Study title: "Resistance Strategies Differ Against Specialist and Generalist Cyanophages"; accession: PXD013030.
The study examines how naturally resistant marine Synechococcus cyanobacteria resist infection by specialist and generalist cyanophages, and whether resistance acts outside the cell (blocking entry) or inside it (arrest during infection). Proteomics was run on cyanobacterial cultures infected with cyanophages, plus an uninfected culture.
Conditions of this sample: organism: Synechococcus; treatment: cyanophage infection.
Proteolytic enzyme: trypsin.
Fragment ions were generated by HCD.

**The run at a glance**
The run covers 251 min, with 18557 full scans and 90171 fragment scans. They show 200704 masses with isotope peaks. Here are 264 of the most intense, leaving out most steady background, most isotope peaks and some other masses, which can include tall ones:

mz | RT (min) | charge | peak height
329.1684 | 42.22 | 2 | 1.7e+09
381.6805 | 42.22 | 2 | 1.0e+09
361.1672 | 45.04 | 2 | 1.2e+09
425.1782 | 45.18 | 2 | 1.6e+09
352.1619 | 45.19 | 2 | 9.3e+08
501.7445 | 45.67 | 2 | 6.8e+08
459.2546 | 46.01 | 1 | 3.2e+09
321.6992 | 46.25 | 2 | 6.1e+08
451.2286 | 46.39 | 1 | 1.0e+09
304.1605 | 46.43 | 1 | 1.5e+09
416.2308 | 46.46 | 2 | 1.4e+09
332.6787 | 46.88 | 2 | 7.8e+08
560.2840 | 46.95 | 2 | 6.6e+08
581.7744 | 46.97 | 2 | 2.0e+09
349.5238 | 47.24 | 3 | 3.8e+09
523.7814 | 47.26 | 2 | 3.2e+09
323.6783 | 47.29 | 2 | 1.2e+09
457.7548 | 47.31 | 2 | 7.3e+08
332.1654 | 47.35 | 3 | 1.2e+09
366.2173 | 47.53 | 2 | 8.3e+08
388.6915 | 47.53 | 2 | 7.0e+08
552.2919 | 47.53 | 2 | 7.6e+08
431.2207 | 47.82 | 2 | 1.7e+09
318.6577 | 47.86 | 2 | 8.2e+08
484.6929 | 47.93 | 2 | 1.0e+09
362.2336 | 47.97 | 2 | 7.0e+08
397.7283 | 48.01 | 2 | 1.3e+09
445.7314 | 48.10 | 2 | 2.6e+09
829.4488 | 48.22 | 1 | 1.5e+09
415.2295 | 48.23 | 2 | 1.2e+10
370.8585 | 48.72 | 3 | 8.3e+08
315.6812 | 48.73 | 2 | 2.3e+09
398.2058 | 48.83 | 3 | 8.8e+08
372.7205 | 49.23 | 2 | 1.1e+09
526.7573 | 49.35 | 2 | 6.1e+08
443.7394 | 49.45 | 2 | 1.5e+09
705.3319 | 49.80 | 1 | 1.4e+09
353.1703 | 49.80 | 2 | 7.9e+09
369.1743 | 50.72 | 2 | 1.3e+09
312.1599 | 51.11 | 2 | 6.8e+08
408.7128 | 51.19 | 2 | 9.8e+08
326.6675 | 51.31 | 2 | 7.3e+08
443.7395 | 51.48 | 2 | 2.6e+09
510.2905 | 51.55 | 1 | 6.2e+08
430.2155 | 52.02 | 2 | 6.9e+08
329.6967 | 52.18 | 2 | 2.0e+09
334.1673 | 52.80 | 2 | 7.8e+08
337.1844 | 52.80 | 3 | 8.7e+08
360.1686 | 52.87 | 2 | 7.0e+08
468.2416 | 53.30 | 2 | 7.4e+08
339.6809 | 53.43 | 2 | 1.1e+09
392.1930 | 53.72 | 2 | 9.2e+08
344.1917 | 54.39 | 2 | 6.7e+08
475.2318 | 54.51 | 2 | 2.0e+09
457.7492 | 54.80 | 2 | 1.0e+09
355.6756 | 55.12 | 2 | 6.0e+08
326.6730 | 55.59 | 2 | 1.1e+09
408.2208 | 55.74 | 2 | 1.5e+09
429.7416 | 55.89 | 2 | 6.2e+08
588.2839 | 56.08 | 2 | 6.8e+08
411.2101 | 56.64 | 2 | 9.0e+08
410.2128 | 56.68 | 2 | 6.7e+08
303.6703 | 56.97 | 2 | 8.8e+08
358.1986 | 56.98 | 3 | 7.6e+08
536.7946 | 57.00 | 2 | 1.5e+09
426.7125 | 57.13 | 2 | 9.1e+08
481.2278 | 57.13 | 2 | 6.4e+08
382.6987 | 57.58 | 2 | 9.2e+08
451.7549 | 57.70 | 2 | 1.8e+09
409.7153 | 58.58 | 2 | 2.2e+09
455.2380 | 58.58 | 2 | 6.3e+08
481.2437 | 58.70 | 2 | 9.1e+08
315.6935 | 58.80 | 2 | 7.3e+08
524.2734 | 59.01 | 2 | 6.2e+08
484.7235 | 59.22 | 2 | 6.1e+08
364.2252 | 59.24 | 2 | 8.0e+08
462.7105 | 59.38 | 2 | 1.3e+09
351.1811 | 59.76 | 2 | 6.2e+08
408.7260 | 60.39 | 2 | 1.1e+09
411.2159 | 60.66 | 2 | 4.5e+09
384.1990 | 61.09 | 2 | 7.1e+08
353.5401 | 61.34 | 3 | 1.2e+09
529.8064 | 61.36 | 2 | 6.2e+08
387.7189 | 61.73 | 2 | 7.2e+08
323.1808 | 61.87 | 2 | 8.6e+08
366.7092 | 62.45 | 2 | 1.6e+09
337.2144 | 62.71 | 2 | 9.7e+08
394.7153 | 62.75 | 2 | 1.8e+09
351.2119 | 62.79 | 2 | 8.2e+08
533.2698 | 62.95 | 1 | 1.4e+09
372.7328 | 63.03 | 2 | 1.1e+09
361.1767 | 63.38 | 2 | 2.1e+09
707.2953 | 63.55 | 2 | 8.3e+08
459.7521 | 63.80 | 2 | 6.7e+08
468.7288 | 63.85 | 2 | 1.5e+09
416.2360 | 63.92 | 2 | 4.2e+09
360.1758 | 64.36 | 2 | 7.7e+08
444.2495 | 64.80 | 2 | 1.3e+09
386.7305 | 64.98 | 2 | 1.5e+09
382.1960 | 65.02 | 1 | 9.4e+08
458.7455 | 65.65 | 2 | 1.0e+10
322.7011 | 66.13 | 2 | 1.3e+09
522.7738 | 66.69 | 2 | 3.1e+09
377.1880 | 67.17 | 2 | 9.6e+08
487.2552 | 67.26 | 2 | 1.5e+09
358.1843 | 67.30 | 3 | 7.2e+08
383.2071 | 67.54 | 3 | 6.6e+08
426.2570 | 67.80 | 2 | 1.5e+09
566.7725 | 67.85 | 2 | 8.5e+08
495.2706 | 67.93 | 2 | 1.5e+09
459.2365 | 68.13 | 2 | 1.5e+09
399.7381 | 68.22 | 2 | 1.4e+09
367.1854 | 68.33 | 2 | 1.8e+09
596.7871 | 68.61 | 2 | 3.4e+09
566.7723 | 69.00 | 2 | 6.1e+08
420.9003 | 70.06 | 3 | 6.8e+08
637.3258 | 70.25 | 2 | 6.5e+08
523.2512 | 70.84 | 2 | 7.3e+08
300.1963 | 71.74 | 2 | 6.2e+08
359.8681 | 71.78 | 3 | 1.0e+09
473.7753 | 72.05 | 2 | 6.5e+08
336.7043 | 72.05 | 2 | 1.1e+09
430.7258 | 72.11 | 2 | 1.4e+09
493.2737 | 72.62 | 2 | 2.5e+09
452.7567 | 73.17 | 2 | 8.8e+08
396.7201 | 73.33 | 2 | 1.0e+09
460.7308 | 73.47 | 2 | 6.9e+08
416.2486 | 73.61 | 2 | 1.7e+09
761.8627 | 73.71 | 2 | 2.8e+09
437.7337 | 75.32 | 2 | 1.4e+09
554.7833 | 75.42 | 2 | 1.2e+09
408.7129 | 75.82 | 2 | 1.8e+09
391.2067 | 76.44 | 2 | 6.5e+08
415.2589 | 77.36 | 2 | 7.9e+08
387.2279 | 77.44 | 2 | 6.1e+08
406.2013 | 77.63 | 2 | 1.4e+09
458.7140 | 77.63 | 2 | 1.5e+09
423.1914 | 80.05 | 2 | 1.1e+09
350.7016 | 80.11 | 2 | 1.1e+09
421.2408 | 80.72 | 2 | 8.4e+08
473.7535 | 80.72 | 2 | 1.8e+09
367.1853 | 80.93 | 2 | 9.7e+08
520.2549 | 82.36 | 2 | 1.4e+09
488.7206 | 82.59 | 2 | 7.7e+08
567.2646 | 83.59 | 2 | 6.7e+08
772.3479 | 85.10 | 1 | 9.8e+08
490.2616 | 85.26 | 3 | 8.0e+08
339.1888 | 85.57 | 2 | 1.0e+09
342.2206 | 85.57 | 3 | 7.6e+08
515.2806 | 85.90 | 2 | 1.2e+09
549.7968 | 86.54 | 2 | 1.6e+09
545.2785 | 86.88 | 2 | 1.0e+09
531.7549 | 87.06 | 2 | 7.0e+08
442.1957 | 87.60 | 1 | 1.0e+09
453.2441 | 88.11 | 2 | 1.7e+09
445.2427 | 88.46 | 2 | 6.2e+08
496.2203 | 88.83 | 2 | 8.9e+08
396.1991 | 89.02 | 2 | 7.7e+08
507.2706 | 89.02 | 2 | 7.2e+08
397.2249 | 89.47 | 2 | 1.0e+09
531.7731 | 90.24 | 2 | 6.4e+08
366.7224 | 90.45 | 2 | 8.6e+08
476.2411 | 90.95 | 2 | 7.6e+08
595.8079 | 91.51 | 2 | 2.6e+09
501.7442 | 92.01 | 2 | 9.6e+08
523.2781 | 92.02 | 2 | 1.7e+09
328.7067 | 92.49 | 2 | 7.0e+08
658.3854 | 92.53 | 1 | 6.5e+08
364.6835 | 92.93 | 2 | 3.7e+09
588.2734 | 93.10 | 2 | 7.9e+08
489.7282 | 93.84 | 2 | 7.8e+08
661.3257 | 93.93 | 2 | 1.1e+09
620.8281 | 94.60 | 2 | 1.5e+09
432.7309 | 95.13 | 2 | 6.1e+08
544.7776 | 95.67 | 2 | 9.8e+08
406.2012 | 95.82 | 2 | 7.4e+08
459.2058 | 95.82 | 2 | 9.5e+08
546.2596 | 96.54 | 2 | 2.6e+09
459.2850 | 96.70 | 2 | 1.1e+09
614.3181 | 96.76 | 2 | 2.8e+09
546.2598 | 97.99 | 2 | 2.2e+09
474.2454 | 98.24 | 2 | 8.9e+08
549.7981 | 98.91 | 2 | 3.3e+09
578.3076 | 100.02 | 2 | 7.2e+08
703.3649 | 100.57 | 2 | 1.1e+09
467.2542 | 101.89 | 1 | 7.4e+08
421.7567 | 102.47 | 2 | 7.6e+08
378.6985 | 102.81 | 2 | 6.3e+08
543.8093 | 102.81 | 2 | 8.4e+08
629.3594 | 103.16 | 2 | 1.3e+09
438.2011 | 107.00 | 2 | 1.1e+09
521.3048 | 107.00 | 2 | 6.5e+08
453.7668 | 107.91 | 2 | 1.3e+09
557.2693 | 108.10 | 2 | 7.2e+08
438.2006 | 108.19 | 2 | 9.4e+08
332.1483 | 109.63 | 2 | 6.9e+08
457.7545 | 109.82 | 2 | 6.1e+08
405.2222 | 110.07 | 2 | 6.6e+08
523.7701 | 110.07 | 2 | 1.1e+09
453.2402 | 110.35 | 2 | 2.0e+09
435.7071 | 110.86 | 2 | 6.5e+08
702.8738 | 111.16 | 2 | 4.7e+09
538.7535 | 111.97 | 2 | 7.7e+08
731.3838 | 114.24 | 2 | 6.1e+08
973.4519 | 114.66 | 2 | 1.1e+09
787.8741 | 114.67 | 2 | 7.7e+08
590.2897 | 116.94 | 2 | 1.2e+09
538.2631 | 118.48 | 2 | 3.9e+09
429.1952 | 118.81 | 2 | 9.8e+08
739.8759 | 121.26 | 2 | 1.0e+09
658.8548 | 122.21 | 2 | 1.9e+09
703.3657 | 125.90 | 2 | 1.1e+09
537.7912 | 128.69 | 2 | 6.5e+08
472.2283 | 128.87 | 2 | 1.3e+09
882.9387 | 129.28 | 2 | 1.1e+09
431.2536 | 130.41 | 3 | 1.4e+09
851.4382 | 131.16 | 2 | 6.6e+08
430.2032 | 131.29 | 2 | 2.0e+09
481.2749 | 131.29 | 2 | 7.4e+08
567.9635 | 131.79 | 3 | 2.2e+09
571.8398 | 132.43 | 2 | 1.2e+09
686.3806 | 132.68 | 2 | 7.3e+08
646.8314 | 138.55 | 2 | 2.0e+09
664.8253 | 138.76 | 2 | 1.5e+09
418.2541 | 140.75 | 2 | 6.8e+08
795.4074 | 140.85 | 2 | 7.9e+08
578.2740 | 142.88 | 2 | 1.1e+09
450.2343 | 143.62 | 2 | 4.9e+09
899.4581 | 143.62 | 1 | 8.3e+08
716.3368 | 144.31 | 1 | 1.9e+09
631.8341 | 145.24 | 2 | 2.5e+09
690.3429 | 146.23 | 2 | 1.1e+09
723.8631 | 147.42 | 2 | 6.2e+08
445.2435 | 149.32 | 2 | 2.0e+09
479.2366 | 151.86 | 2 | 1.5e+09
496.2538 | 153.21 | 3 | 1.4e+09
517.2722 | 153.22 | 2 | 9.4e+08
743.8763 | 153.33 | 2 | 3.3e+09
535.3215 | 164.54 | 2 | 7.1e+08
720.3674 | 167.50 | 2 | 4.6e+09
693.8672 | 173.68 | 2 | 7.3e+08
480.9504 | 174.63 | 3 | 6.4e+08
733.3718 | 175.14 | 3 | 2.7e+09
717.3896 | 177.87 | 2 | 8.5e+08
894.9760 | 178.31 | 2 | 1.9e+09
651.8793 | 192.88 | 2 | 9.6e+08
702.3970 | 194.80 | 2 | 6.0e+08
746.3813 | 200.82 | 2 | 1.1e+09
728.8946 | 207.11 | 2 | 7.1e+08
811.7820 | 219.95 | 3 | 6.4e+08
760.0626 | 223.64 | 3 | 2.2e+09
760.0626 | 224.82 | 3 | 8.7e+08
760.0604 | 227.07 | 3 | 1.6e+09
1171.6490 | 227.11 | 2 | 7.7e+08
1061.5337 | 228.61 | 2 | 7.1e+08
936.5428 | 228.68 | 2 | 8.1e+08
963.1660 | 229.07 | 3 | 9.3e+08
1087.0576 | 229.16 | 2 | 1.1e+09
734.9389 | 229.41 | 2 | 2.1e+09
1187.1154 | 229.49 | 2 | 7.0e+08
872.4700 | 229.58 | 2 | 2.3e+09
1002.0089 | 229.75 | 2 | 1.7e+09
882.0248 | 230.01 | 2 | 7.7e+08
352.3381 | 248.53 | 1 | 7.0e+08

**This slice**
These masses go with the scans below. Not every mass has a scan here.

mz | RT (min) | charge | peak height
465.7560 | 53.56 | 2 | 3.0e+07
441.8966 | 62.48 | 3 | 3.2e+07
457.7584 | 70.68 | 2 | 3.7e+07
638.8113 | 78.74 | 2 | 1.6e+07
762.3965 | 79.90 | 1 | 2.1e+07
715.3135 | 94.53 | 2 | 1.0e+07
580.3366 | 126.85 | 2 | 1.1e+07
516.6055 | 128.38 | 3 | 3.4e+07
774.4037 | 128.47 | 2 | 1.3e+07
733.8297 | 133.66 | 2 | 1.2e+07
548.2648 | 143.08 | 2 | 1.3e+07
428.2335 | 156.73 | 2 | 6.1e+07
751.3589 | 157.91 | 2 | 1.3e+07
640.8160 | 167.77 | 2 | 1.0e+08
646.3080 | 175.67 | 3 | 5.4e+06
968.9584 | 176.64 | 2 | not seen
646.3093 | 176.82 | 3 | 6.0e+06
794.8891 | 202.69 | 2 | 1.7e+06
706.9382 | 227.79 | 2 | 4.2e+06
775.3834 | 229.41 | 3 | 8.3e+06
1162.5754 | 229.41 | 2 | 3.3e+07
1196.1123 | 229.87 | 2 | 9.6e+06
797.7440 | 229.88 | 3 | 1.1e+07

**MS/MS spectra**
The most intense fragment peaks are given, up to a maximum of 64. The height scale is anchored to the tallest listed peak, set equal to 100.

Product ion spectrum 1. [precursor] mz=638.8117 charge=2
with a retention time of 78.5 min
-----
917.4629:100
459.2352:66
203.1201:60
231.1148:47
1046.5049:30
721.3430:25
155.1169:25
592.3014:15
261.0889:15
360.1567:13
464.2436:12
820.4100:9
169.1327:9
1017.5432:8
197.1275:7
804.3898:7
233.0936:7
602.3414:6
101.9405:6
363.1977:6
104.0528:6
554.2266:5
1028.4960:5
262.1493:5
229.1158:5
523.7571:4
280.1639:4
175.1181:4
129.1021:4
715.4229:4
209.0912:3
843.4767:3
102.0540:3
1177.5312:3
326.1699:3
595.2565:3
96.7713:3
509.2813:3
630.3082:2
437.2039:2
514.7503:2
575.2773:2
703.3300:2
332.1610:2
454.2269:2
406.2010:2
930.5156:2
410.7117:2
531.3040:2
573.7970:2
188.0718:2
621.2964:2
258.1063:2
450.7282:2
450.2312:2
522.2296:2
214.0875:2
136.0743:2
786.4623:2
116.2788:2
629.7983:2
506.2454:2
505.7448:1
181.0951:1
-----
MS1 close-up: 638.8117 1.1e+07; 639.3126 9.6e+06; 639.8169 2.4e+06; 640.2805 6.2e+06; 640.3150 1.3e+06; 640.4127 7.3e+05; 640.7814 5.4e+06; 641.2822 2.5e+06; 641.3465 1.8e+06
Peptide call: VMEPVEQTTSR
Probability correct: 99%
What each peak is: 175.1181 -> y(1), 262.1493 -> y(2), 363.1977 -> y(3), 464.2436 -> y(4), 592.3014 -> y(5), 721.3430 -> y(6), 820.4100 -> y(7), 410.7117 -> y(7)^2+, 917.4629 -> y(8), 459.2352 -> y(8)^2+, 1046.5049 -> y(9), 523.7571 -> y(9)^2+, 231.1148 -> b(2), 360.1567 -> b(3), 575.2773 -> y(5)-NH3, 703.3300 -> y(6)-H2O, 450.2312 -> y(8)-H2O^2+, 1028.4960 -> y(9)-H2O, 514.7503 -> y(9)-H2O^2+, 203.1201 -> a(2), 332.1610 -> a(3), 629.7983 -> precursor-H2O^2+, 169.1327 -> internal PV-CO, 197.1275 -> internal PV, 229.1158 -> internal VE, 233.0936 -> internal ME-CO, 258.1063 -> internal EQ, 261.0889 -> internal ME, 326.1699 -> internal EPV, 454.2269 -> internal PVEQ, 102.0540 -> imm. E, 104.0528 -> imm. M

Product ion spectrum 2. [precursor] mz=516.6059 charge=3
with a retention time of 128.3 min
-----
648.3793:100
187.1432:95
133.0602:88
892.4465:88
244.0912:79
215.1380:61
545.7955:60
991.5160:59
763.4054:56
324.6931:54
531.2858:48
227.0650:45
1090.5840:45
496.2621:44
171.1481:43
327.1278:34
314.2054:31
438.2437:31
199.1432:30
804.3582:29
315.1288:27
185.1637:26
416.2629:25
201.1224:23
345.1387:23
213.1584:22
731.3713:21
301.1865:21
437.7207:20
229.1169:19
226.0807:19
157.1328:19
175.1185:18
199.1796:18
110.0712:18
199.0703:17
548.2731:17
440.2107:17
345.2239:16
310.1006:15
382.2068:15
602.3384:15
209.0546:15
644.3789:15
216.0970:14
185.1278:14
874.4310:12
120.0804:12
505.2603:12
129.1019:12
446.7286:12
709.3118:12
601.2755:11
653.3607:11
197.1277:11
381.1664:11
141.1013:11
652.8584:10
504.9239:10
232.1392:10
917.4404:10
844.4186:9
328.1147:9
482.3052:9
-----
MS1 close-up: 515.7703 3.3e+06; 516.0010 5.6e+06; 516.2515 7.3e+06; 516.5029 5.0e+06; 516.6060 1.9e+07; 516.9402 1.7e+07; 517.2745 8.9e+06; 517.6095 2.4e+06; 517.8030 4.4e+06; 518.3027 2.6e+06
Peptide call: DQTIVVEDPIHGPK
Probability correct: 99%
What each peak is: 301.1865 -> y(3), 438.2437 -> y(4), 648.3793 -> y(6), 324.6931 -> y(6)^2+, 763.4054 -> y(7), 382.2068 -> y(7)^2+, 892.4465 -> y(8), 446.7286 -> y(8)^2+, 991.5160 -> y(9), 496.2621 -> y(9)^2+, 1090.5840 -> y(10), 545.7955 -> y(10)^2+, 602.3384 -> y(11)^2+, 652.8584 -> y(12)^2+, 244.0912 -> b(2), 345.1387 -> b(3), 129.1019 -> y(1)-H2O, 874.4310 -> y(8)-H2O, 437.7207 -> y(8)-H2O^2+, 226.0807 -> b(2)-H2O, 227.0650 -> b(2)-NH3, 327.1278 -> b(3)-H2O, 328.1147 -> b(3)-NH3, 440.2107 -> b(4)-H2O, 216.0970 -> a(2), 171.1481 -> internal VV-CO, 185.1637 -> internal IV-CO, 187.1432 -> internal TI-CO, 197.1277 -> internal TI-H2O, 199.1432 -> internal VV, 201.1224 -> internal VE-CO, 213.1584 -> internal IV, 215.1380 -> internal TI, 229.1169 -> internal VE, 314.2054 -> internal TIV, 110.0712 -> imm. H, 653.3607 -> y(12)^2+ M+1

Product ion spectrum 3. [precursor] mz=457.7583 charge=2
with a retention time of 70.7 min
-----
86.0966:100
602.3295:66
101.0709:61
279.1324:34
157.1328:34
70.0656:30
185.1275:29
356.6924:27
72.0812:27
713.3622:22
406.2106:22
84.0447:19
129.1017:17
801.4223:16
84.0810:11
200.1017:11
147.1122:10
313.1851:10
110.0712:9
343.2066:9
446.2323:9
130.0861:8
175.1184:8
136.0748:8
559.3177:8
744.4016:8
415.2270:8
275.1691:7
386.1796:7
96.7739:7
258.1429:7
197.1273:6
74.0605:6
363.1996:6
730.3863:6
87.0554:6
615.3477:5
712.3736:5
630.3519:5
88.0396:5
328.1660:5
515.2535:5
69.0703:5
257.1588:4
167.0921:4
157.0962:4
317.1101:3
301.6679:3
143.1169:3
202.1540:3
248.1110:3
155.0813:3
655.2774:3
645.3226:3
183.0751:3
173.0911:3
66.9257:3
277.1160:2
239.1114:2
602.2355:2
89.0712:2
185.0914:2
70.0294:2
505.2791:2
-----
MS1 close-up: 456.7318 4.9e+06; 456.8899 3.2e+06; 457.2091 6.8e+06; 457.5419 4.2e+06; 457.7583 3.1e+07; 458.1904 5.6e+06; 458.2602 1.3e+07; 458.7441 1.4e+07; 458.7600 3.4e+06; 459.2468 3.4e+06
Peptide call: IAQPVMQK
Probability correct: 99%
What each peak is: 147.1122 -> y(1), 275.1691 -> y(2), 406.2106 -> y(3), 505.2791 -> y(4), 602.3295 -> y(5), 301.6679 -> y(5)^2+, 730.3863 -> y(6), 801.4223 -> y(7), 185.1275 -> b(2), 313.1851 -> b(3), 129.1017 -> y(1)-H2O, 130.0861 -> y(1)-NH3, 257.1588 -> y(2)-H2O, 258.1429 -> y(2)-NH3, 713.3622 -> y(6)-NH3, 157.1328 -> a(2), 197.1273 -> internal PV, 200.1017 -> internal AQ, 328.1660 -> internal PVM, 70.0656 -> imm. P, 72.0812 -> imm. V, 84.0447 -> imm. Q-NH3, 84.0810 -> imm. K-NH3, 86.0966 -> imm. L/I, 101.0709 -> imm. Q

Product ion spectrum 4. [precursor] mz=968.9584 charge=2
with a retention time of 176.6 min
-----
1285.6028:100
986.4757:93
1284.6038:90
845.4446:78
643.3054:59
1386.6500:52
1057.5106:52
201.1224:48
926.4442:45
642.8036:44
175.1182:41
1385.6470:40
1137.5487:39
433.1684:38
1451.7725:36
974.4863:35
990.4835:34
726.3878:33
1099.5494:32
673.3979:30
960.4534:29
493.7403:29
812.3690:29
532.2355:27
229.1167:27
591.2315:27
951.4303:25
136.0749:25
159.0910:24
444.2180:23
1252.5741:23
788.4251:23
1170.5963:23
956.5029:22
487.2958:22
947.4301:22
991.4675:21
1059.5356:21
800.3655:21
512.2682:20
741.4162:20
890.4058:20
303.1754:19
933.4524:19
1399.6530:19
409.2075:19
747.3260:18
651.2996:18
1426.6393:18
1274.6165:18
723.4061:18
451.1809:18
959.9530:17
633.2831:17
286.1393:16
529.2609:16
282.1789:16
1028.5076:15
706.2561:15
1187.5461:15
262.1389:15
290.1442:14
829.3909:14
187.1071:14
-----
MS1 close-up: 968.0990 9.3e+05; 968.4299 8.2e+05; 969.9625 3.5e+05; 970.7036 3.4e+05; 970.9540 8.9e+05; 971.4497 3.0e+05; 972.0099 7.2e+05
Peptide call: KGENFSHFGPEANLFDK
Probability correct: 90%
What each peak is: 262.1389 -> y(2), 409.2075 -> y(3), 933.4524 -> y(8), 990.4835 -> y(9), 1137.5487 -> y(10), 1274.6165 -> y(11), 800.3655 -> b(7), 947.4301 -> b(8), 651.2996 -> b(12)^2+, 829.3909 -> b(15)-H2O^2+, 959.9530 -> precursor-H2O^2+, 960.4534 -> precursor-NH3^2+

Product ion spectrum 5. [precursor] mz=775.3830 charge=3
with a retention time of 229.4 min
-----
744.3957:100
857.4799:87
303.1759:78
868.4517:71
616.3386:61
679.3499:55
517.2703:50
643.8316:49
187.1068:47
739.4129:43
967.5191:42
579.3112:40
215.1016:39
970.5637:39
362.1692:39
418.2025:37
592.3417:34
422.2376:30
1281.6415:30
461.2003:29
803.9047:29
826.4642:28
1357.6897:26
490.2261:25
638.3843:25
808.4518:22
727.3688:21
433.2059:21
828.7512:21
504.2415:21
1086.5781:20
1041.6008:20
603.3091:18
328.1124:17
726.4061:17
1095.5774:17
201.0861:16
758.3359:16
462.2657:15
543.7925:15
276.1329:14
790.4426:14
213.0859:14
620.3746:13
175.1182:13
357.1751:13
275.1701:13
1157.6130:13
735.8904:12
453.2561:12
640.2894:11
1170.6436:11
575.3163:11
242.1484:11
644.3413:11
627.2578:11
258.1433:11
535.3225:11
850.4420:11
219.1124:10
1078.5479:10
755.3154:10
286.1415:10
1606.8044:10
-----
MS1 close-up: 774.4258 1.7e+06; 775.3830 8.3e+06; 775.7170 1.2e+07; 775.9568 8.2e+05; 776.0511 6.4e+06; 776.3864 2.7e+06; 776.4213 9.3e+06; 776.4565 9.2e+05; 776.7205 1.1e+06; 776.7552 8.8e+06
Peptide call: unassigned

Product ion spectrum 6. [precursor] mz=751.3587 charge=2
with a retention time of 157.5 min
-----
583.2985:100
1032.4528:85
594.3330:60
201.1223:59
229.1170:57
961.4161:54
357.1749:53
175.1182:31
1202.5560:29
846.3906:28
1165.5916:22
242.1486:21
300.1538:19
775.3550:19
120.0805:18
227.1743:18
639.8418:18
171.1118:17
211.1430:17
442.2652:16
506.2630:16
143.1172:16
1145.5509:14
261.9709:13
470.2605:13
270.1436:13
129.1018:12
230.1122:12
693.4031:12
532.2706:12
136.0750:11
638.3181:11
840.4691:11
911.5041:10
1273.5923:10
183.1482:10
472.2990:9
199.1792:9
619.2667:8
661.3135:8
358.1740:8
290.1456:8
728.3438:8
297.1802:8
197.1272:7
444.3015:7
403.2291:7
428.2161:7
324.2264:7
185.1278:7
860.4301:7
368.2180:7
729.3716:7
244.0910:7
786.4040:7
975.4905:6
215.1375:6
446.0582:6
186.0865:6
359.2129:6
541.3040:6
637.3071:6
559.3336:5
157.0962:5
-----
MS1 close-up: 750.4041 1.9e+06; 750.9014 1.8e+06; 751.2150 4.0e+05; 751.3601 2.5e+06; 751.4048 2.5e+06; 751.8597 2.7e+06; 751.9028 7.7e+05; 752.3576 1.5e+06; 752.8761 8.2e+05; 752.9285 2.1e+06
Peptide call: DLAGLADAQDELDR
Probability correct: 45%
Next best: DLAGLADANEELDR (prob. 45%)
What each peak is under the best match: 175.1182 -> y(1), 290.1456 -> y(2), 403.2291 -> y(3), 532.2706 -> y(4), 775.3550 -> y(6), 846.3906 -> y(7), 961.4161 -> y(8), 1032.4528 -> y(9), 1145.5509 -> y(10), 1202.5560 -> y(11), 1273.5923 -> y(12), 637.3071 -> y(12)^2+, 229.1170 -> b(2), 300.1538 -> b(3), 357.1749 -> b(4), 470.2605 -> b(5), 638.3181 -> b(7)-H2O, 201.1223 -> a(2), 442.2652 -> a(5), 143.1172 -> internal GL-CO, 171.1118 -> internal GL, 185.1278 -> internal LA, 242.1486 -> internal LAG, 244.0910 -> internal QD

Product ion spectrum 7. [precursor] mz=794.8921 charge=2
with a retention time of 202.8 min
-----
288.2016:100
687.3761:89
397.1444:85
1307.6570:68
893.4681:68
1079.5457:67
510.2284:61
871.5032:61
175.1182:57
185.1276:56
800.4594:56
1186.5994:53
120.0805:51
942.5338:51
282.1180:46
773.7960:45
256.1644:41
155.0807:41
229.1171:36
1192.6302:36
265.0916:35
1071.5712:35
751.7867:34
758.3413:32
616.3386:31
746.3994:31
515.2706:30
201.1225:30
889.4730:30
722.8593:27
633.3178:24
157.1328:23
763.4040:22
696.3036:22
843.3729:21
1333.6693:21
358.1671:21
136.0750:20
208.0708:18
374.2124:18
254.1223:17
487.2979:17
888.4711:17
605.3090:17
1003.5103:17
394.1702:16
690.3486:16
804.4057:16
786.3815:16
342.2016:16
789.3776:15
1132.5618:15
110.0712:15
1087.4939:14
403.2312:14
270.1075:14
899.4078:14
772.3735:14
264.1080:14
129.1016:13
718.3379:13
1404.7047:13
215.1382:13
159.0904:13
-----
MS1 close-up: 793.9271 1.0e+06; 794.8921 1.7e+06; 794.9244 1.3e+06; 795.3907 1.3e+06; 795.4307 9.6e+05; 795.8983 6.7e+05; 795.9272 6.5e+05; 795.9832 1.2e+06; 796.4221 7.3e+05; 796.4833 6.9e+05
Peptide call: (cam)-SHDLWFLTEDIR
Probability correct: 85%
Next best: something unlisted (prob. 15%)
What each peak is: 175.1182 -> y(1), 288.2016 -> y(2), 403.2312 -> y(3), 633.3178 -> y(5), 746.3994 -> y(6), 893.4681 -> y(7), 1079.5457 -> y(8), 1192.6302 -> y(9), 1307.6570 -> y(10), 722.8593 -> y(11)^2+, 282.1180 -> b(2), 397.1444 -> b(3), 510.2284 -> b(4), 696.3036 -> b(5), 843.3729 -> b(6), 264.1080 -> b(2)-H2O, 254.1223 -> a(2), 786.3815 -> precursor-NH3^2+, 201.1225 -> internal DL-CO, 215.1382 -> internal LT, 229.1171 -> internal DL, 110.0712 -> imm. H, 120.0805 -> imm. F, 159.0904 -> imm. W

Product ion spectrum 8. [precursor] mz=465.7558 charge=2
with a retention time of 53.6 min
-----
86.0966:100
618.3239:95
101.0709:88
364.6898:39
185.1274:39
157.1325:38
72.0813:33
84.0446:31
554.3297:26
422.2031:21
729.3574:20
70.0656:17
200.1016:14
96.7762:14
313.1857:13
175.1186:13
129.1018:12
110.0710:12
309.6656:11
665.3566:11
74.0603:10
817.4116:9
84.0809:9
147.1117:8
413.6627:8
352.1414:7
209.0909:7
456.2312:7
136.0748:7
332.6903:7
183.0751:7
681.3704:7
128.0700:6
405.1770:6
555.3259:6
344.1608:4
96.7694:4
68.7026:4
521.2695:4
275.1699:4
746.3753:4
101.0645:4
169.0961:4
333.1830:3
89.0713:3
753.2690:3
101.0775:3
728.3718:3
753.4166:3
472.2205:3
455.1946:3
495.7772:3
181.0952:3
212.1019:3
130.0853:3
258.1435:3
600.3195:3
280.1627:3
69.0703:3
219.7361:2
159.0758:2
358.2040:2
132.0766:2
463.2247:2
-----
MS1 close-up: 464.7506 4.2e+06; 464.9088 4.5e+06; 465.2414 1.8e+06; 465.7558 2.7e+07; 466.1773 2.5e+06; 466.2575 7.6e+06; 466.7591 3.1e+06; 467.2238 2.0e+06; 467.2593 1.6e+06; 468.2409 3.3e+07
Relative to scan 3, this peptide measures about 16.00 Da heavier. Recurring here: scan 3's b(2), b(3), y(1) and y(2). Shifted by that mass, divided by the ion's charge: that scan's y(3) to 422.2031, y(4) to 521.2695, y(5) to 618.3239, y(5)^2+ to 309.6656, y(6) to 746.3753.
Peptide call: IAQPVM(ox)QK
Probability correct: 99%
What each peak is: 147.1117 -> y(1), 275.1699 -> y(2), 422.2031 -> y(3), 521.2695 -> y(4), 618.3239 -> y(5), 309.6656 -> y(5)^2+, 746.3753 -> y(6), 817.4116 -> y(7), 185.1274 -> b(2), 313.1857 -> b(3), 129.1018 -> y(1)-H2O, 130.0853 -> y(1)-NH3, 258.1435 -> y(2)-NH3, 358.2040 -> y(3)-CH4SO, 405.1770 -> y(3)-NH3, 554.3297 -> y(5)-CH4SO, 729.3574 -> y(6)-NH3, 753.4166 -> y(7)-CH4SO, 157.1325 -> a(2), 200.1016 -> internal AQ, 344.1608 -> internal PVM(ox), 472.2205 -> internal QPVM(ox), 70.0656 -> imm. P, 72.0813 -> imm. V, 84.0446 -> imm. Q-NH3, 84.0809 -> imm. K-NH3, 86.0966 -> imm. L/I, 101.0709 -> imm. Q

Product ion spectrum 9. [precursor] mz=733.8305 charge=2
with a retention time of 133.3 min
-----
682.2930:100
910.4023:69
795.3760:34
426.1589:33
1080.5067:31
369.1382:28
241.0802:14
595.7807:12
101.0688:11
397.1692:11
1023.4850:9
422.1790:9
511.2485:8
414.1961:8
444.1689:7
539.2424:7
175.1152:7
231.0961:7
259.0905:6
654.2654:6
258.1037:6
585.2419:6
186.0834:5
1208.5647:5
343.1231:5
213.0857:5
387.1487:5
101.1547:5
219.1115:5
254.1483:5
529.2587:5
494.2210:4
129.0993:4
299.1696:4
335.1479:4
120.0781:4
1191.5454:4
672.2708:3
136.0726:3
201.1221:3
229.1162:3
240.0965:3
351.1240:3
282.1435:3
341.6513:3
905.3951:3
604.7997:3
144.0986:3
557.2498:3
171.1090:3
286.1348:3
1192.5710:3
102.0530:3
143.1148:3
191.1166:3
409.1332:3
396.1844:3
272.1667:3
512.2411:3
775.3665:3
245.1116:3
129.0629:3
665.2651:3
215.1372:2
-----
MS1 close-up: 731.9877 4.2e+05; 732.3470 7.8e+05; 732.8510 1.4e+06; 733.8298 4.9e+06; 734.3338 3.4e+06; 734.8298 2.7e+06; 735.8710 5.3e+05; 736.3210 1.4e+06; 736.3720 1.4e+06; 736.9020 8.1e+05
Peptide call: EEQGIDLPYSC(cam)R
Probability correct: 99%
What each peak is: 175.1152 -> y(1), 335.1479 -> y(2), 422.1790 -> y(3), 585.2419 -> y(4), 682.2930 -> y(5), 795.3760 -> y(6), 910.4023 -> y(7), 1023.4850 -> y(8), 512.2411 -> y(8)^2+, 1080.5067 -> y(9), 1208.5647 -> y(10), 259.0905 -> b(2), 387.1487 -> b(3), 444.1689 -> b(4), 557.2498 -> b(5), 665.2651 -> y(5)-NH3, 1191.5454 -> y(10)-NH3, 595.7807 -> y(10)-H2O^2+, 241.0802 -> b(2)-H2O, 369.1382 -> b(3)-H2O, 426.1589 -> b(4)-H2O, 539.2424 -> b(5)-H2O, 654.2654 -> b(6)-H2O, 102.0530 -> a(1), 231.0961 -> a(2), 529.2587 -> a(5), 201.1221 -> internal ID-CO, 229.1162 -> internal ID, 299.1696 -> internal QGI, 414.1961 -> internal QGID, 101.0688 -> imm. Q, 136.0726 -> imm. Y

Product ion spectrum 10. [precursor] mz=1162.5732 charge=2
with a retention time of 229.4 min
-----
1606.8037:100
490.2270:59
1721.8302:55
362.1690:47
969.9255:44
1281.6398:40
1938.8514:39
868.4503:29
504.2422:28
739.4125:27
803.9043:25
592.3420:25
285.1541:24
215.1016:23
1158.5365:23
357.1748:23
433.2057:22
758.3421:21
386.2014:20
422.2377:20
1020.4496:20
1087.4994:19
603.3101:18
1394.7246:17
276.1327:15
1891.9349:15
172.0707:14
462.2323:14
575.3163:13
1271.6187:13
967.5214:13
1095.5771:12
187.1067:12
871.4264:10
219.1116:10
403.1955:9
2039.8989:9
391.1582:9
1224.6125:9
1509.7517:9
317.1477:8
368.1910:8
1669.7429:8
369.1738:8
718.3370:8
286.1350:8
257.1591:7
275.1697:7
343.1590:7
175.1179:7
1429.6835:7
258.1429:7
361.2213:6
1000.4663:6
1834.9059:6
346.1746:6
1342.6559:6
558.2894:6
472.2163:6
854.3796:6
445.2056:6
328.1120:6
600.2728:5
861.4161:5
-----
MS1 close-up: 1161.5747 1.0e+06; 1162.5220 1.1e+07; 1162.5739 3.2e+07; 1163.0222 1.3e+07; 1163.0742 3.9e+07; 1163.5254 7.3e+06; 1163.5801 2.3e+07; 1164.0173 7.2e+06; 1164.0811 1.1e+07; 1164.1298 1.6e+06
Peptide call: unassigned

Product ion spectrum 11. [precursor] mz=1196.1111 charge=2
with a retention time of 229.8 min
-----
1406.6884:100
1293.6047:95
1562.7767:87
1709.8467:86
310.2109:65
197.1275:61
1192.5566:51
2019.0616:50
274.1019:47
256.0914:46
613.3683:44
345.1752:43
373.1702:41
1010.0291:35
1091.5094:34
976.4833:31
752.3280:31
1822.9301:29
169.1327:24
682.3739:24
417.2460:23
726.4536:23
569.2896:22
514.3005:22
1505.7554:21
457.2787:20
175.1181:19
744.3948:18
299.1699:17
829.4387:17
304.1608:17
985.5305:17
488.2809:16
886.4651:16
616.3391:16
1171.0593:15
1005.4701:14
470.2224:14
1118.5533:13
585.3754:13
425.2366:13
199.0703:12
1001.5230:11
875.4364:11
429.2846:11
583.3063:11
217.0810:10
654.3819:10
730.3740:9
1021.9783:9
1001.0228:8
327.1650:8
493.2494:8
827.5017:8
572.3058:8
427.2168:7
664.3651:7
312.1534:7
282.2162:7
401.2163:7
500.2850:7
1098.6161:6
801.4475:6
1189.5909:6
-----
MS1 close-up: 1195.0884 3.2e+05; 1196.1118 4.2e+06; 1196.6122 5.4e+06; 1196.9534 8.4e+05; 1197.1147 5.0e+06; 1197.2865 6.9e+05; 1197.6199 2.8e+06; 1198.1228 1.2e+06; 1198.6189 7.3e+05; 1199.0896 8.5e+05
Peptide call: DTGVPVIFGVLTTDTMQQALER
Probability correct: 99%
What each peak is: 175.1181 -> y(1), 304.1608 -> y(2), 417.2460 -> y(3), 488.2809 -> y(4), 616.3391 -> y(5), 744.3948 -> y(6), 875.4364 -> y(7), 976.4833 -> y(8), 1091.5094 -> y(9), 1192.5566 -> y(10), 1293.6047 -> y(11), 1406.6884 -> y(12), 1505.7554 -> y(13), 1562.7767 -> y(14), 1709.8467 -> y(15), 1822.9301 -> y(16), 2019.0616 -> y(18), 1010.0291 -> y(18)^2+, 217.0810 -> b(2), 274.1019 -> b(3), 373.1702 -> b(4), 470.2224 -> b(5), 569.2896 -> b(6), 682.3739 -> b(7), 829.4387 -> b(8), 886.4651 -> b(9), 985.5305 -> b(10), 1098.6161 -> b(11), 1001.0228 -> y(18)-H2O^2+, 1001.5230 -> y(18)-NH3^2+, 199.0703 -> b(2)-H2O, 256.0914 -> b(3)-H2O, 664.3651 -> b(7)-H2O, 345.1752 -> a(4), 654.3819 -> a(7), 801.4475 -> a(8), 169.1327 -> internal VP-CO, 197.1275 -> internal VP, 310.2109 -> internal PVI, 457.2787 -> internal PVIF, 514.3005 -> internal PVIFG, 613.3683 -> internal PVIFGV

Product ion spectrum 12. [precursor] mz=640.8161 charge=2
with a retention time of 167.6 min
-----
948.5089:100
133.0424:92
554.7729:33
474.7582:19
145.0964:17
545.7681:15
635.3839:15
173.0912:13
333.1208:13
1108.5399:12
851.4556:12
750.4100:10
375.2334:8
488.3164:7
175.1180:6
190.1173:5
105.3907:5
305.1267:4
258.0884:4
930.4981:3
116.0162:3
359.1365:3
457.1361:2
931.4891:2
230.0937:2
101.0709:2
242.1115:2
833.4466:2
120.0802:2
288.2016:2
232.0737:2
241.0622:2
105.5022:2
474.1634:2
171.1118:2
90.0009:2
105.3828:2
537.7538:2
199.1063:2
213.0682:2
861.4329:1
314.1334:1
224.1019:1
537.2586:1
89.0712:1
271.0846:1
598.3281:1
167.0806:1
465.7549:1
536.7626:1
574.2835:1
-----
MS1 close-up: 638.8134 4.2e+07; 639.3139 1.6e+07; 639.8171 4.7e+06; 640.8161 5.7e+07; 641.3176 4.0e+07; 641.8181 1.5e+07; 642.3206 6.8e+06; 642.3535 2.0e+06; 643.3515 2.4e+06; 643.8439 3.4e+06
Peptide call: TAC(cam)PTDFLSIR
Probability correct: 99%
What each peak is: 175.1180 -> y(1), 288.2016 -> y(2), 375.2334 -> y(3), 488.3164 -> y(4), 635.3839 -> y(5), 750.4100 -> y(6), 851.4556 -> y(7), 948.5089 -> y(8), 474.7582 -> y(8)^2+, 1108.5399 -> y(9), 554.7729 -> y(9)^2+, 173.0912 -> b(2), 333.1208 -> b(3), 833.4466 -> y(7)-H2O, 930.4981 -> y(8)-H2O, 931.4891 -> y(8)-NH3, 465.7549 -> y(8)-H2O^2+, 545.7681 -> y(9)-H2O^2+, 145.0964 -> a(2), 305.1267 -> a(3), 171.1118 -> internal PT-CO, 199.1063 -> internal PT, 230.0937 -> internal C(cam)P-CO, 232.0737 -> internal AC(cam), 258.0884 -> internal C(cam)P, 314.1334 -> internal PTD, 359.1365 -> internal C(cam)PT, 474.1634 -> internal C(cam)PTD, 574.2835 -> internal PTDFL, 120.0802 -> imm. F, 133.0424 -> imm. C(cam)

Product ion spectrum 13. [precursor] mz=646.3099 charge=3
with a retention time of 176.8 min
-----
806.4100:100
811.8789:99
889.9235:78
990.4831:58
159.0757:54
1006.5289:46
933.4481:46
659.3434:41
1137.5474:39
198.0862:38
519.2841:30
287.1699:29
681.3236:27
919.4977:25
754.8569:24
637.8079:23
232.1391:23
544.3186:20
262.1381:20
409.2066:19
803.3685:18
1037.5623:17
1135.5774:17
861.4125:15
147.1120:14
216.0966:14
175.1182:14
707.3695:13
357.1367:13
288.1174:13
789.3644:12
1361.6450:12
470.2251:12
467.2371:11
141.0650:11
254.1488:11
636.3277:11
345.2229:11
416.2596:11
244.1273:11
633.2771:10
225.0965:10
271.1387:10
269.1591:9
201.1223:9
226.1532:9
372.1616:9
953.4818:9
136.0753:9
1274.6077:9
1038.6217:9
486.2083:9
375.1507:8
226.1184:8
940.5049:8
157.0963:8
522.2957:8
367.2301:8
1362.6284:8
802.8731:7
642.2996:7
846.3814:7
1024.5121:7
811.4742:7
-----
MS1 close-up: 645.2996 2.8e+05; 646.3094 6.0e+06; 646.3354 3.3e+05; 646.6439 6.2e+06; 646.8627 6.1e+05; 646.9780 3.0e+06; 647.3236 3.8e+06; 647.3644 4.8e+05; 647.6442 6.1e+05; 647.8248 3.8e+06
The same neutral mass as scan 4, in a different charge state and at about the same time. Recurring here: scan 4's y(2), y(3), y(9), y(10) and y(11).
Peptide call: KGENFSHFGPEANLFDK
Probability correct: 99%
What each peak is: 147.1120 -> y(1), 262.1381 -> y(2), 409.2066 -> y(3), 636.3277 -> y(5), 707.3695 -> y(6), 467.2371 -> y(8)^2+, 990.4831 -> y(9), 1137.5474 -> y(10), 1274.6077 -> y(11), 637.8079 -> y(11)^2+, 1361.6450 -> y(12), 681.3236 -> y(12)^2+, 754.8569 -> y(13)^2+, 811.8789 -> y(14)^2+, 244.1273 -> y(2)-H2O, 802.8731 -> y(14)-H2O^2+, 803.3685 -> y(14)-NH3^2+, 287.1699 -> a(3), 372.1616 -> internal FSH, 486.2083 -> internal NFSH

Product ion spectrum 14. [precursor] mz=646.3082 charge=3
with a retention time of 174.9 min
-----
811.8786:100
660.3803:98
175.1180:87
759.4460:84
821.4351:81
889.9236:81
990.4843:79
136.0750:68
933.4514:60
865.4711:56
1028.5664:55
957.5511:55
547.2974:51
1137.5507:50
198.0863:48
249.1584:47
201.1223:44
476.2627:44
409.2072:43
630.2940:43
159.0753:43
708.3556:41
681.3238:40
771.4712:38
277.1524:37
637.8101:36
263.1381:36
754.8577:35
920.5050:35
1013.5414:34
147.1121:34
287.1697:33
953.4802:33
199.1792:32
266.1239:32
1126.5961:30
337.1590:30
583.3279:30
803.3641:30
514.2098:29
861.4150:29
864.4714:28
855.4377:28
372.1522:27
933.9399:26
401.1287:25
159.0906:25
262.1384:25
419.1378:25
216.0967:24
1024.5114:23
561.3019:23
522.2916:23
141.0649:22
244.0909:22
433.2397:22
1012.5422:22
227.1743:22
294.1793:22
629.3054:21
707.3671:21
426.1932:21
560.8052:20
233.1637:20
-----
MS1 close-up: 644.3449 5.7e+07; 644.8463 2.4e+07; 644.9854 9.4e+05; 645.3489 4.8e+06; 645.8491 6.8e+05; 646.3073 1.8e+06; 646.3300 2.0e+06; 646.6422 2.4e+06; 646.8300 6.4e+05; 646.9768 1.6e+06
Same neutral mass as scan 4, in a different charge state, but 2 min earlier. Shared peaks include scan 4's y(2), y(3), y(9) and y(10).
Peptide call: KGENFSHFGPEANLFDK
Probability correct: 99%
What each peak is: 147.1121 -> y(1), 262.1384 -> y(2), 409.2072 -> y(3), 522.2916 -> y(4), 707.3671 -> y(6), 990.4843 -> y(9), 1137.5507 -> y(10), 637.8101 -> y(11)^2+, 681.3238 -> y(12)^2+, 754.8577 -> y(13)^2+, 811.8786 -> y(14)^2+, 803.3641 -> y(14)-NH3^2+, 287.1697 -> a(3)

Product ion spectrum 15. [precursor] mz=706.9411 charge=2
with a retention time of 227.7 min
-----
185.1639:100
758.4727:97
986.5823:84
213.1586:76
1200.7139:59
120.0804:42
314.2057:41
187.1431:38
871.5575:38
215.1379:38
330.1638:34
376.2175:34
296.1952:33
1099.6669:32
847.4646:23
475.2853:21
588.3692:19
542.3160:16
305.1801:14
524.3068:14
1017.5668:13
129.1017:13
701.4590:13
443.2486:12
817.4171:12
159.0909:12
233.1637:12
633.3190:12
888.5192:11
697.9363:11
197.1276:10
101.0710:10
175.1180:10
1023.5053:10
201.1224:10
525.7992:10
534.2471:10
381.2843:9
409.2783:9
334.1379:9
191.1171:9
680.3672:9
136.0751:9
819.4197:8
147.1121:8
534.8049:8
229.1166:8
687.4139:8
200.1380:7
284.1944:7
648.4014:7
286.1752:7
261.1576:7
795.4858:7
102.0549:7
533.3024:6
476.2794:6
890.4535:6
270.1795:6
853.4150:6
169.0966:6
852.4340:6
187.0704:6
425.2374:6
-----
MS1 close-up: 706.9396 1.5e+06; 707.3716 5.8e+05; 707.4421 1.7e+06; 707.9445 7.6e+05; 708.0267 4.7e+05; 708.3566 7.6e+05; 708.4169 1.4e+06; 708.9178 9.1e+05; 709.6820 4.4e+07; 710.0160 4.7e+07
Peptide call: VLTLDIGLLVAGTK
Probability correct: 99%
What each peak is: 147.1121 -> y(1), 305.1801 -> y(3), 376.2175 -> y(4), 475.2853 -> y(5), 588.3692 -> y(6), 701.4590 -> y(7), 758.4727 -> y(8), 871.5575 -> y(9), 986.5823 -> y(10), 1099.6669 -> y(11), 1200.7139 -> y(12), 213.1586 -> b(2), 314.2057 -> b(3), 542.3160 -> b(5), 129.1017 -> y(1)-H2O, 648.4014 -> y(13)-H2O^2+, 296.1952 -> b(3)-H2O, 409.2783 -> b(4)-H2O, 524.3068 -> b(5)-H2O, 185.1639 -> a(2), 697.9363 -> precursor-H2O^2+, 187.1431 -> internal LT-CO, 197.1276 -> internal LT-H2O, 201.1224 -> internal LD-CO, 215.1379 -> internal LT, 229.1166 -> internal LD, 284.1944 -> internal IGL, 330.1638 -> internal TLD, 443.2486 -> internal LTLD

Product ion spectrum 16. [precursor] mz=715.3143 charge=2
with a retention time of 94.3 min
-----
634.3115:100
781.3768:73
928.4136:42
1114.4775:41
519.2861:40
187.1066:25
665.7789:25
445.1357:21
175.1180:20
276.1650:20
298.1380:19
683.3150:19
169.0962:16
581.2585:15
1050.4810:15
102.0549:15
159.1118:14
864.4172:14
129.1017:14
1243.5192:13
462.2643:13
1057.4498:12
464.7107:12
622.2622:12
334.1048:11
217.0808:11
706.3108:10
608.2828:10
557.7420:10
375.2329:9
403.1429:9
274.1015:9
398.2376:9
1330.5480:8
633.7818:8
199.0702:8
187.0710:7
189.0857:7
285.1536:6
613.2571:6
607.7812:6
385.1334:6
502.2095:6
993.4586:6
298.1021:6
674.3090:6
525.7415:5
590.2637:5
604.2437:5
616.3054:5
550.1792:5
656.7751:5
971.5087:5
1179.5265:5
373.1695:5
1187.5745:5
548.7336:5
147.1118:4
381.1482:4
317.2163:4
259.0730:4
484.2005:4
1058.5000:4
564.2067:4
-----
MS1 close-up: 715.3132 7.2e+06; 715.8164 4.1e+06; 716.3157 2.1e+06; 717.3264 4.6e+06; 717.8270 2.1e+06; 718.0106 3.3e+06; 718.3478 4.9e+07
Peptide call: unassigned

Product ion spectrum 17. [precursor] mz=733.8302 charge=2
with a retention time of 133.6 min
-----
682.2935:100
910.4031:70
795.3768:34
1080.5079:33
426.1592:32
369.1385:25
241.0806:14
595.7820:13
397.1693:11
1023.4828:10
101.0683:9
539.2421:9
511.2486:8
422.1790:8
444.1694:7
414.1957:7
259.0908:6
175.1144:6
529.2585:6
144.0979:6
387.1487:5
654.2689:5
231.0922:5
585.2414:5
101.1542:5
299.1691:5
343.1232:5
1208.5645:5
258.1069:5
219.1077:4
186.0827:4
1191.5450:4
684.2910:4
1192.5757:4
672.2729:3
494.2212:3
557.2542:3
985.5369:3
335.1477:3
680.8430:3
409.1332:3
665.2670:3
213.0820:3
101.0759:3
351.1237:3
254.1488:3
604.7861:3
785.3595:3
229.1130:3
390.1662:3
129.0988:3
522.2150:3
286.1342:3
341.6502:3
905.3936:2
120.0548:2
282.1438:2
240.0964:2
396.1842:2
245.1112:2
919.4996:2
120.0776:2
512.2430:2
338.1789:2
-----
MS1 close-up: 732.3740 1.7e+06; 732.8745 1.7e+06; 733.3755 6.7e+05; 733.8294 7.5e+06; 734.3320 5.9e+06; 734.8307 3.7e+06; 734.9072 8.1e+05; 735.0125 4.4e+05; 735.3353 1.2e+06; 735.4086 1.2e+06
The same precursor as scan 9 and at about the same time. Shared peaks include scan 9's y(4), y(5), y(6), y(7), y(8), y(8)^2+, y(9) and y(10).
Peptide call: EEQGIDLPYSC(cam)R
Probability correct: 99%
What each peak is: 335.1477 -> y(2), 422.1790 -> y(3), 585.2414 -> y(4), 682.2935 -> y(5), 795.3768 -> y(6), 910.4031 -> y(7), 1023.4828 -> y(8), 512.2430 -> y(8)^2+, 1080.5079 -> y(9), 1208.5645 -> y(10), 604.7861 -> y(10)^2+, 259.0908 -> b(2), 387.1487 -> b(3), 444.1694 -> b(4), 557.2542 -> b(5), 672.2729 -> b(6), 785.3595 -> b(7), 665.2670 -> y(5)-NH3, 1191.5450 -> y(10)-NH3, 595.7820 -> y(10)-H2O^2+, 241.0806 -> b(2)-H2O, 369.1385 -> b(3)-H2O, 426.1592 -> b(4)-H2O, 539.2421 -> b(5)-H2O, 654.2689 -> b(6)-H2O, 529.2585 -> a(5), 240.0964 -> internal EQ-H2O, 258.1069 -> internal EQ, 299.1691 -> internal QGI, 414.1957 -> internal QGID

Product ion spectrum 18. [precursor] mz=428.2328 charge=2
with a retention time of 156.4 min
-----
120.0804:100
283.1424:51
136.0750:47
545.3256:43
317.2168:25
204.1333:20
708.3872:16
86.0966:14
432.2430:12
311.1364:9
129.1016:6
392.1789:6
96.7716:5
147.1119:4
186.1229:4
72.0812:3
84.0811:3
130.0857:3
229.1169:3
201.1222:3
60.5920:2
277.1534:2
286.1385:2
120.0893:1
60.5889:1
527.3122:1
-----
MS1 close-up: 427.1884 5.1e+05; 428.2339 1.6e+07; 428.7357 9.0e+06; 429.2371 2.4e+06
Peptide call: FYLDIGK
Probability correct: 70%
Next best: FYLDLGK (prob. 30%)
What each peak is under the best match: 147.1119 -> y(1), 204.1333 -> y(2), 317.2168 -> y(3), 432.2430 -> y(4), 545.3256 -> y(5), 708.3872 -> y(6), 311.1364 -> b(2), 129.1016 -> y(1)-H2O, 130.0857 -> y(1)-NH3, 186.1229 -> y(2)-H2O, 527.3122 -> y(5)-H2O, 283.1424 -> a(2), 201.1222 -> internal LD-CO, 229.1169 -> internal LD, 277.1534 -> internal YL, 286.1385 -> internal DIG, 392.1789 -> internal YLD, 84.0811 -> imm. K-NH3, 86.0966 -> imm. L/I, 120.0804 -> imm. F, 136.0750 -> imm. Y

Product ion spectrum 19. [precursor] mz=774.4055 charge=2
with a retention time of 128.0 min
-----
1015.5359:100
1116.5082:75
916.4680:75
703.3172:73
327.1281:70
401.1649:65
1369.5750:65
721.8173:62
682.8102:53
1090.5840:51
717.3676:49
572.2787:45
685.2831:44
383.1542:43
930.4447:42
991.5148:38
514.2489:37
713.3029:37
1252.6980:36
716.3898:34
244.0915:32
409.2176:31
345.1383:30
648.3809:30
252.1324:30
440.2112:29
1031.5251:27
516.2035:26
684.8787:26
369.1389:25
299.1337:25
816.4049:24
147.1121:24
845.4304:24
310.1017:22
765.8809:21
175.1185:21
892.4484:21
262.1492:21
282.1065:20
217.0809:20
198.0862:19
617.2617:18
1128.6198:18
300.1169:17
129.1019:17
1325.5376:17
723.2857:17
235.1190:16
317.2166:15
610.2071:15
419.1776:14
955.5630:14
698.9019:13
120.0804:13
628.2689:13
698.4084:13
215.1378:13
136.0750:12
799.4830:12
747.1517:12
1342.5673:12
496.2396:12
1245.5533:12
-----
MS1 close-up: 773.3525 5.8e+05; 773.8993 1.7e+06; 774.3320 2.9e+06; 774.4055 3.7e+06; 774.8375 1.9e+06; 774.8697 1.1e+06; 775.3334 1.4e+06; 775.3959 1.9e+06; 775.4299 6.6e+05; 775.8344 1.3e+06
Same neutral mass as scan 2, at another charge and at about the same time. The peaks in common include that scan's b(2), b(3), y(6), y(8), y(9) and y(10).
Peptide call: DQTIVVEDPIHGPK
Probability correct: 95%
What each peak is: 147.1121 -> y(1), 648.3809 -> y(6), 892.4484 -> y(8), 991.5148 -> y(9), 1090.5840 -> y(10), 244.0915 -> b(2), 345.1383 -> b(3), 129.1019 -> y(1)-H2O, 327.1281 -> b(3)-H2O, 440.2112 -> b(4)-H2O
Another precursor seems to contribute: DTTTIVAEGNEVAVK (2+), giving 217.0809 -> b(2), 317.2166 -> y(3), 419.1776 -> b(4), 716.3898 -> y(7), 845.4304 -> y(8), 916.4680 -> y(9), 1015.5359 -> y(10), 1128.6198 -> y(11)

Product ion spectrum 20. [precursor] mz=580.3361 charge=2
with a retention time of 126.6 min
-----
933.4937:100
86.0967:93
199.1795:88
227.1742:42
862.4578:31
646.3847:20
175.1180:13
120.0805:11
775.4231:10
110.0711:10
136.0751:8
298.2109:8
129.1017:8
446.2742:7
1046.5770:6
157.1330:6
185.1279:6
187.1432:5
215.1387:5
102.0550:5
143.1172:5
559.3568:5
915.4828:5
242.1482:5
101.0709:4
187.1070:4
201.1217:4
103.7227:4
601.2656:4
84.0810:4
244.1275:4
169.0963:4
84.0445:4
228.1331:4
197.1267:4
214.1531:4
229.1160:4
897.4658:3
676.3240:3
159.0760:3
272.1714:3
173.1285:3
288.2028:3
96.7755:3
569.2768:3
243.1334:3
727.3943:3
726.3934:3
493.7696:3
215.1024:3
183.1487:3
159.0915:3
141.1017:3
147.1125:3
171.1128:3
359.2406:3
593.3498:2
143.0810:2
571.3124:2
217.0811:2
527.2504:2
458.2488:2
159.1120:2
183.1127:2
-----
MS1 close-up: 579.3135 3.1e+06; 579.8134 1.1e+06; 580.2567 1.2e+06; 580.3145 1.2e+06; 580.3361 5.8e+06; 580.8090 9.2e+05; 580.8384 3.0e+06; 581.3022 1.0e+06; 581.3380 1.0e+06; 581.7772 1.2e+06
Peptide call: IIASESISAIR
Probability correct: 65%
Next best: IIASESISALR (prob. 35%)
What each peak is under the best match: 175.1180 -> y(1), 288.2028 -> y(2), 359.2406 -> y(3), 446.2742 -> y(4), 559.3568 -> y(5), 646.3847 -> y(6), 775.4231 -> y(7), 862.4578 -> y(8), 933.4937 -> y(9), 1046.5770 -> y(10), 227.1742 -> b(2), 298.2109 -> b(3), 915.4828 -> y(9)-H2O, 458.2488 -> y(9)-H2O^2+, 199.1795 -> a(2), 157.1330 -> internal IA-CO, 159.0760 -> internal AS, 173.1285 -> internal SI-CO, 183.1127 -> internal SI-H2O, 185.1279 -> internal IA, 201.1217 -> internal SI, 217.0811 -> internal SE, 84.0445 -> imm. E-H2O, 86.0967 -> imm. L/I, 102.0550 -> imm. E

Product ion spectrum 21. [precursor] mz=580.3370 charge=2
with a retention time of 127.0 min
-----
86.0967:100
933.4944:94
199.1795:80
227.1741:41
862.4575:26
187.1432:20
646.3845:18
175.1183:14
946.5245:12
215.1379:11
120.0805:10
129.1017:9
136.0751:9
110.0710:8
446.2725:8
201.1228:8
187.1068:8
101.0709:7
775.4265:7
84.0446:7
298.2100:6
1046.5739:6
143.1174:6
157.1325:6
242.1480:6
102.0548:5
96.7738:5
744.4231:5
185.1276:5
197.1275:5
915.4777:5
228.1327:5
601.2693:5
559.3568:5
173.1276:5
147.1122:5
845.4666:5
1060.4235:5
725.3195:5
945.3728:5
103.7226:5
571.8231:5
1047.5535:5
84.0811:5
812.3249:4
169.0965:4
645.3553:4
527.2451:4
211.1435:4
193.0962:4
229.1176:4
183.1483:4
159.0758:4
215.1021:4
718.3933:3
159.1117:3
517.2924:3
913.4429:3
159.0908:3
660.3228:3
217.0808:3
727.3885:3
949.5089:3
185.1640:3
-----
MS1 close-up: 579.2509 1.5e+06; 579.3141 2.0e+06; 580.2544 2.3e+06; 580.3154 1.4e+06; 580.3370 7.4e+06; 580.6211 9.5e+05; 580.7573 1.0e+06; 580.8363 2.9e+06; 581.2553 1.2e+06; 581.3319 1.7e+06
Peptide call: IIASESISAIR
Probability correct: 65%
Next best: IIASESISALR (prob. 35%)
What each peak is under the best match: 175.1183 -> y(1), 446.2725 -> y(4), 559.3568 -> y(5), 646.3845 -> y(6), 775.4265 -> y(7), 862.4575 -> y(8), 933.4944 -> y(9), 1046.5739 -> y(10), 227.1741 -> b(2), 298.2100 -> b(3), 915.4777 -> y(9)-H2O, 199.1795 -> a(2), 571.8231 -> precursor-NH3^2+, 157.1325 -> internal IA-CO, 159.0758 -> internal AS, 173.1276 -> internal SI-CO, 185.1276 -> internal IA, 201.1228 -> internal SI, 217.0808 -> internal SE, 84.0446 -> imm. E-H2O, 86.0967 -> imm. L/I, 102.0548 -> imm. E

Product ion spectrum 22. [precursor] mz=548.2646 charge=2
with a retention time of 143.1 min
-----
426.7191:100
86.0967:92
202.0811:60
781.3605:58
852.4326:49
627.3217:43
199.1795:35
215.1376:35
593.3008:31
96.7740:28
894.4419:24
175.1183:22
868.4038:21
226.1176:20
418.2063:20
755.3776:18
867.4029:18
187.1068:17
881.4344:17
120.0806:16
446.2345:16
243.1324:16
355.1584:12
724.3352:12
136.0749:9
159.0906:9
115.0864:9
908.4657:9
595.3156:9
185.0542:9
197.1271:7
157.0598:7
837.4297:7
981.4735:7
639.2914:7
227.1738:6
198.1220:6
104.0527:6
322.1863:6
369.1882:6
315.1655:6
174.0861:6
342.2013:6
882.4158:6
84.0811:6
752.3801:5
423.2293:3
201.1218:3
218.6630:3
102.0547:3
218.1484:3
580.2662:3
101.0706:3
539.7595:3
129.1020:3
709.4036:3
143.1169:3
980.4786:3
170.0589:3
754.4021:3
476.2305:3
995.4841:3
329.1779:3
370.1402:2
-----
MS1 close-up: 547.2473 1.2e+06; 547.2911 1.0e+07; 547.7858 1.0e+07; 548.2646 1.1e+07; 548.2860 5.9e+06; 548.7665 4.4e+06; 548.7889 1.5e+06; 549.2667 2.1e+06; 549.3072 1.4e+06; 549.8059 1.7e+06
Peptide call: SNLGMFGVDR
Probability correct: 99%
What each peak is: 175.1183 -> y(1), 446.2345 -> y(4), 593.3008 -> y(5), 724.3352 -> y(6), 781.3605 -> y(7), 894.4419 -> y(8), 202.0811 -> b(2), 315.1655 -> b(3), 185.0542 -> b(2)-NH3, 355.1584 -> b(4)-NH3, 174.0861 -> a(2), 86.0967 -> imm. L/I, 104.0527 -> imm. M, 120.0806 -> imm. F

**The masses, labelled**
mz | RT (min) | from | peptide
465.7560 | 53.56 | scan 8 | IAQPVM(ox)QK
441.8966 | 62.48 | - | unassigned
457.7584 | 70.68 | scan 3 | IAQPVMQK
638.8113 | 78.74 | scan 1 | VMEPVEQTTSR
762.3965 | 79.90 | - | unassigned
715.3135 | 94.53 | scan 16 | unassigned
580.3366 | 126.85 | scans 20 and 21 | IIASESISAIR (I or L uncertain)
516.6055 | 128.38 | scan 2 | DQTIVVEDPIHGPK
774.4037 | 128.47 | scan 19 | DQTIVVEDPIHGPK
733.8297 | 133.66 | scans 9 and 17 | EEQGIDLPYSC(cam)R
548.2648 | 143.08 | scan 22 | SNLGMFGVDR
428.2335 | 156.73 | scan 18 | FYLDIGK (I or L uncertain)
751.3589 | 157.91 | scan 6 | DLAGLADAQDELDR (only a guess)
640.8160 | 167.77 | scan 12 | TAC(cam)PTDFLSIR
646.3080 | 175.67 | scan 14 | KGENFSHFGPEANLFDK
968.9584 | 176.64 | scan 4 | KGENFSHFGPEANLFDK
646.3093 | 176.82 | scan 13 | KGENFSHFGPEANLFDK
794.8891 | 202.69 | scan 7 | (cam)-SHDLWFLTEDIR
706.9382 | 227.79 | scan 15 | VLTLDIGLLVAGTK
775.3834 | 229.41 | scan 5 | unassigned
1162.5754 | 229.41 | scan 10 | unassigned
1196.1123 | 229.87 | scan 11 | DTGVPVIFGVLTTDTMQQALER
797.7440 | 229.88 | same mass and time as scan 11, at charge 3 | DTGVPVIFGVLTTDTMQQALER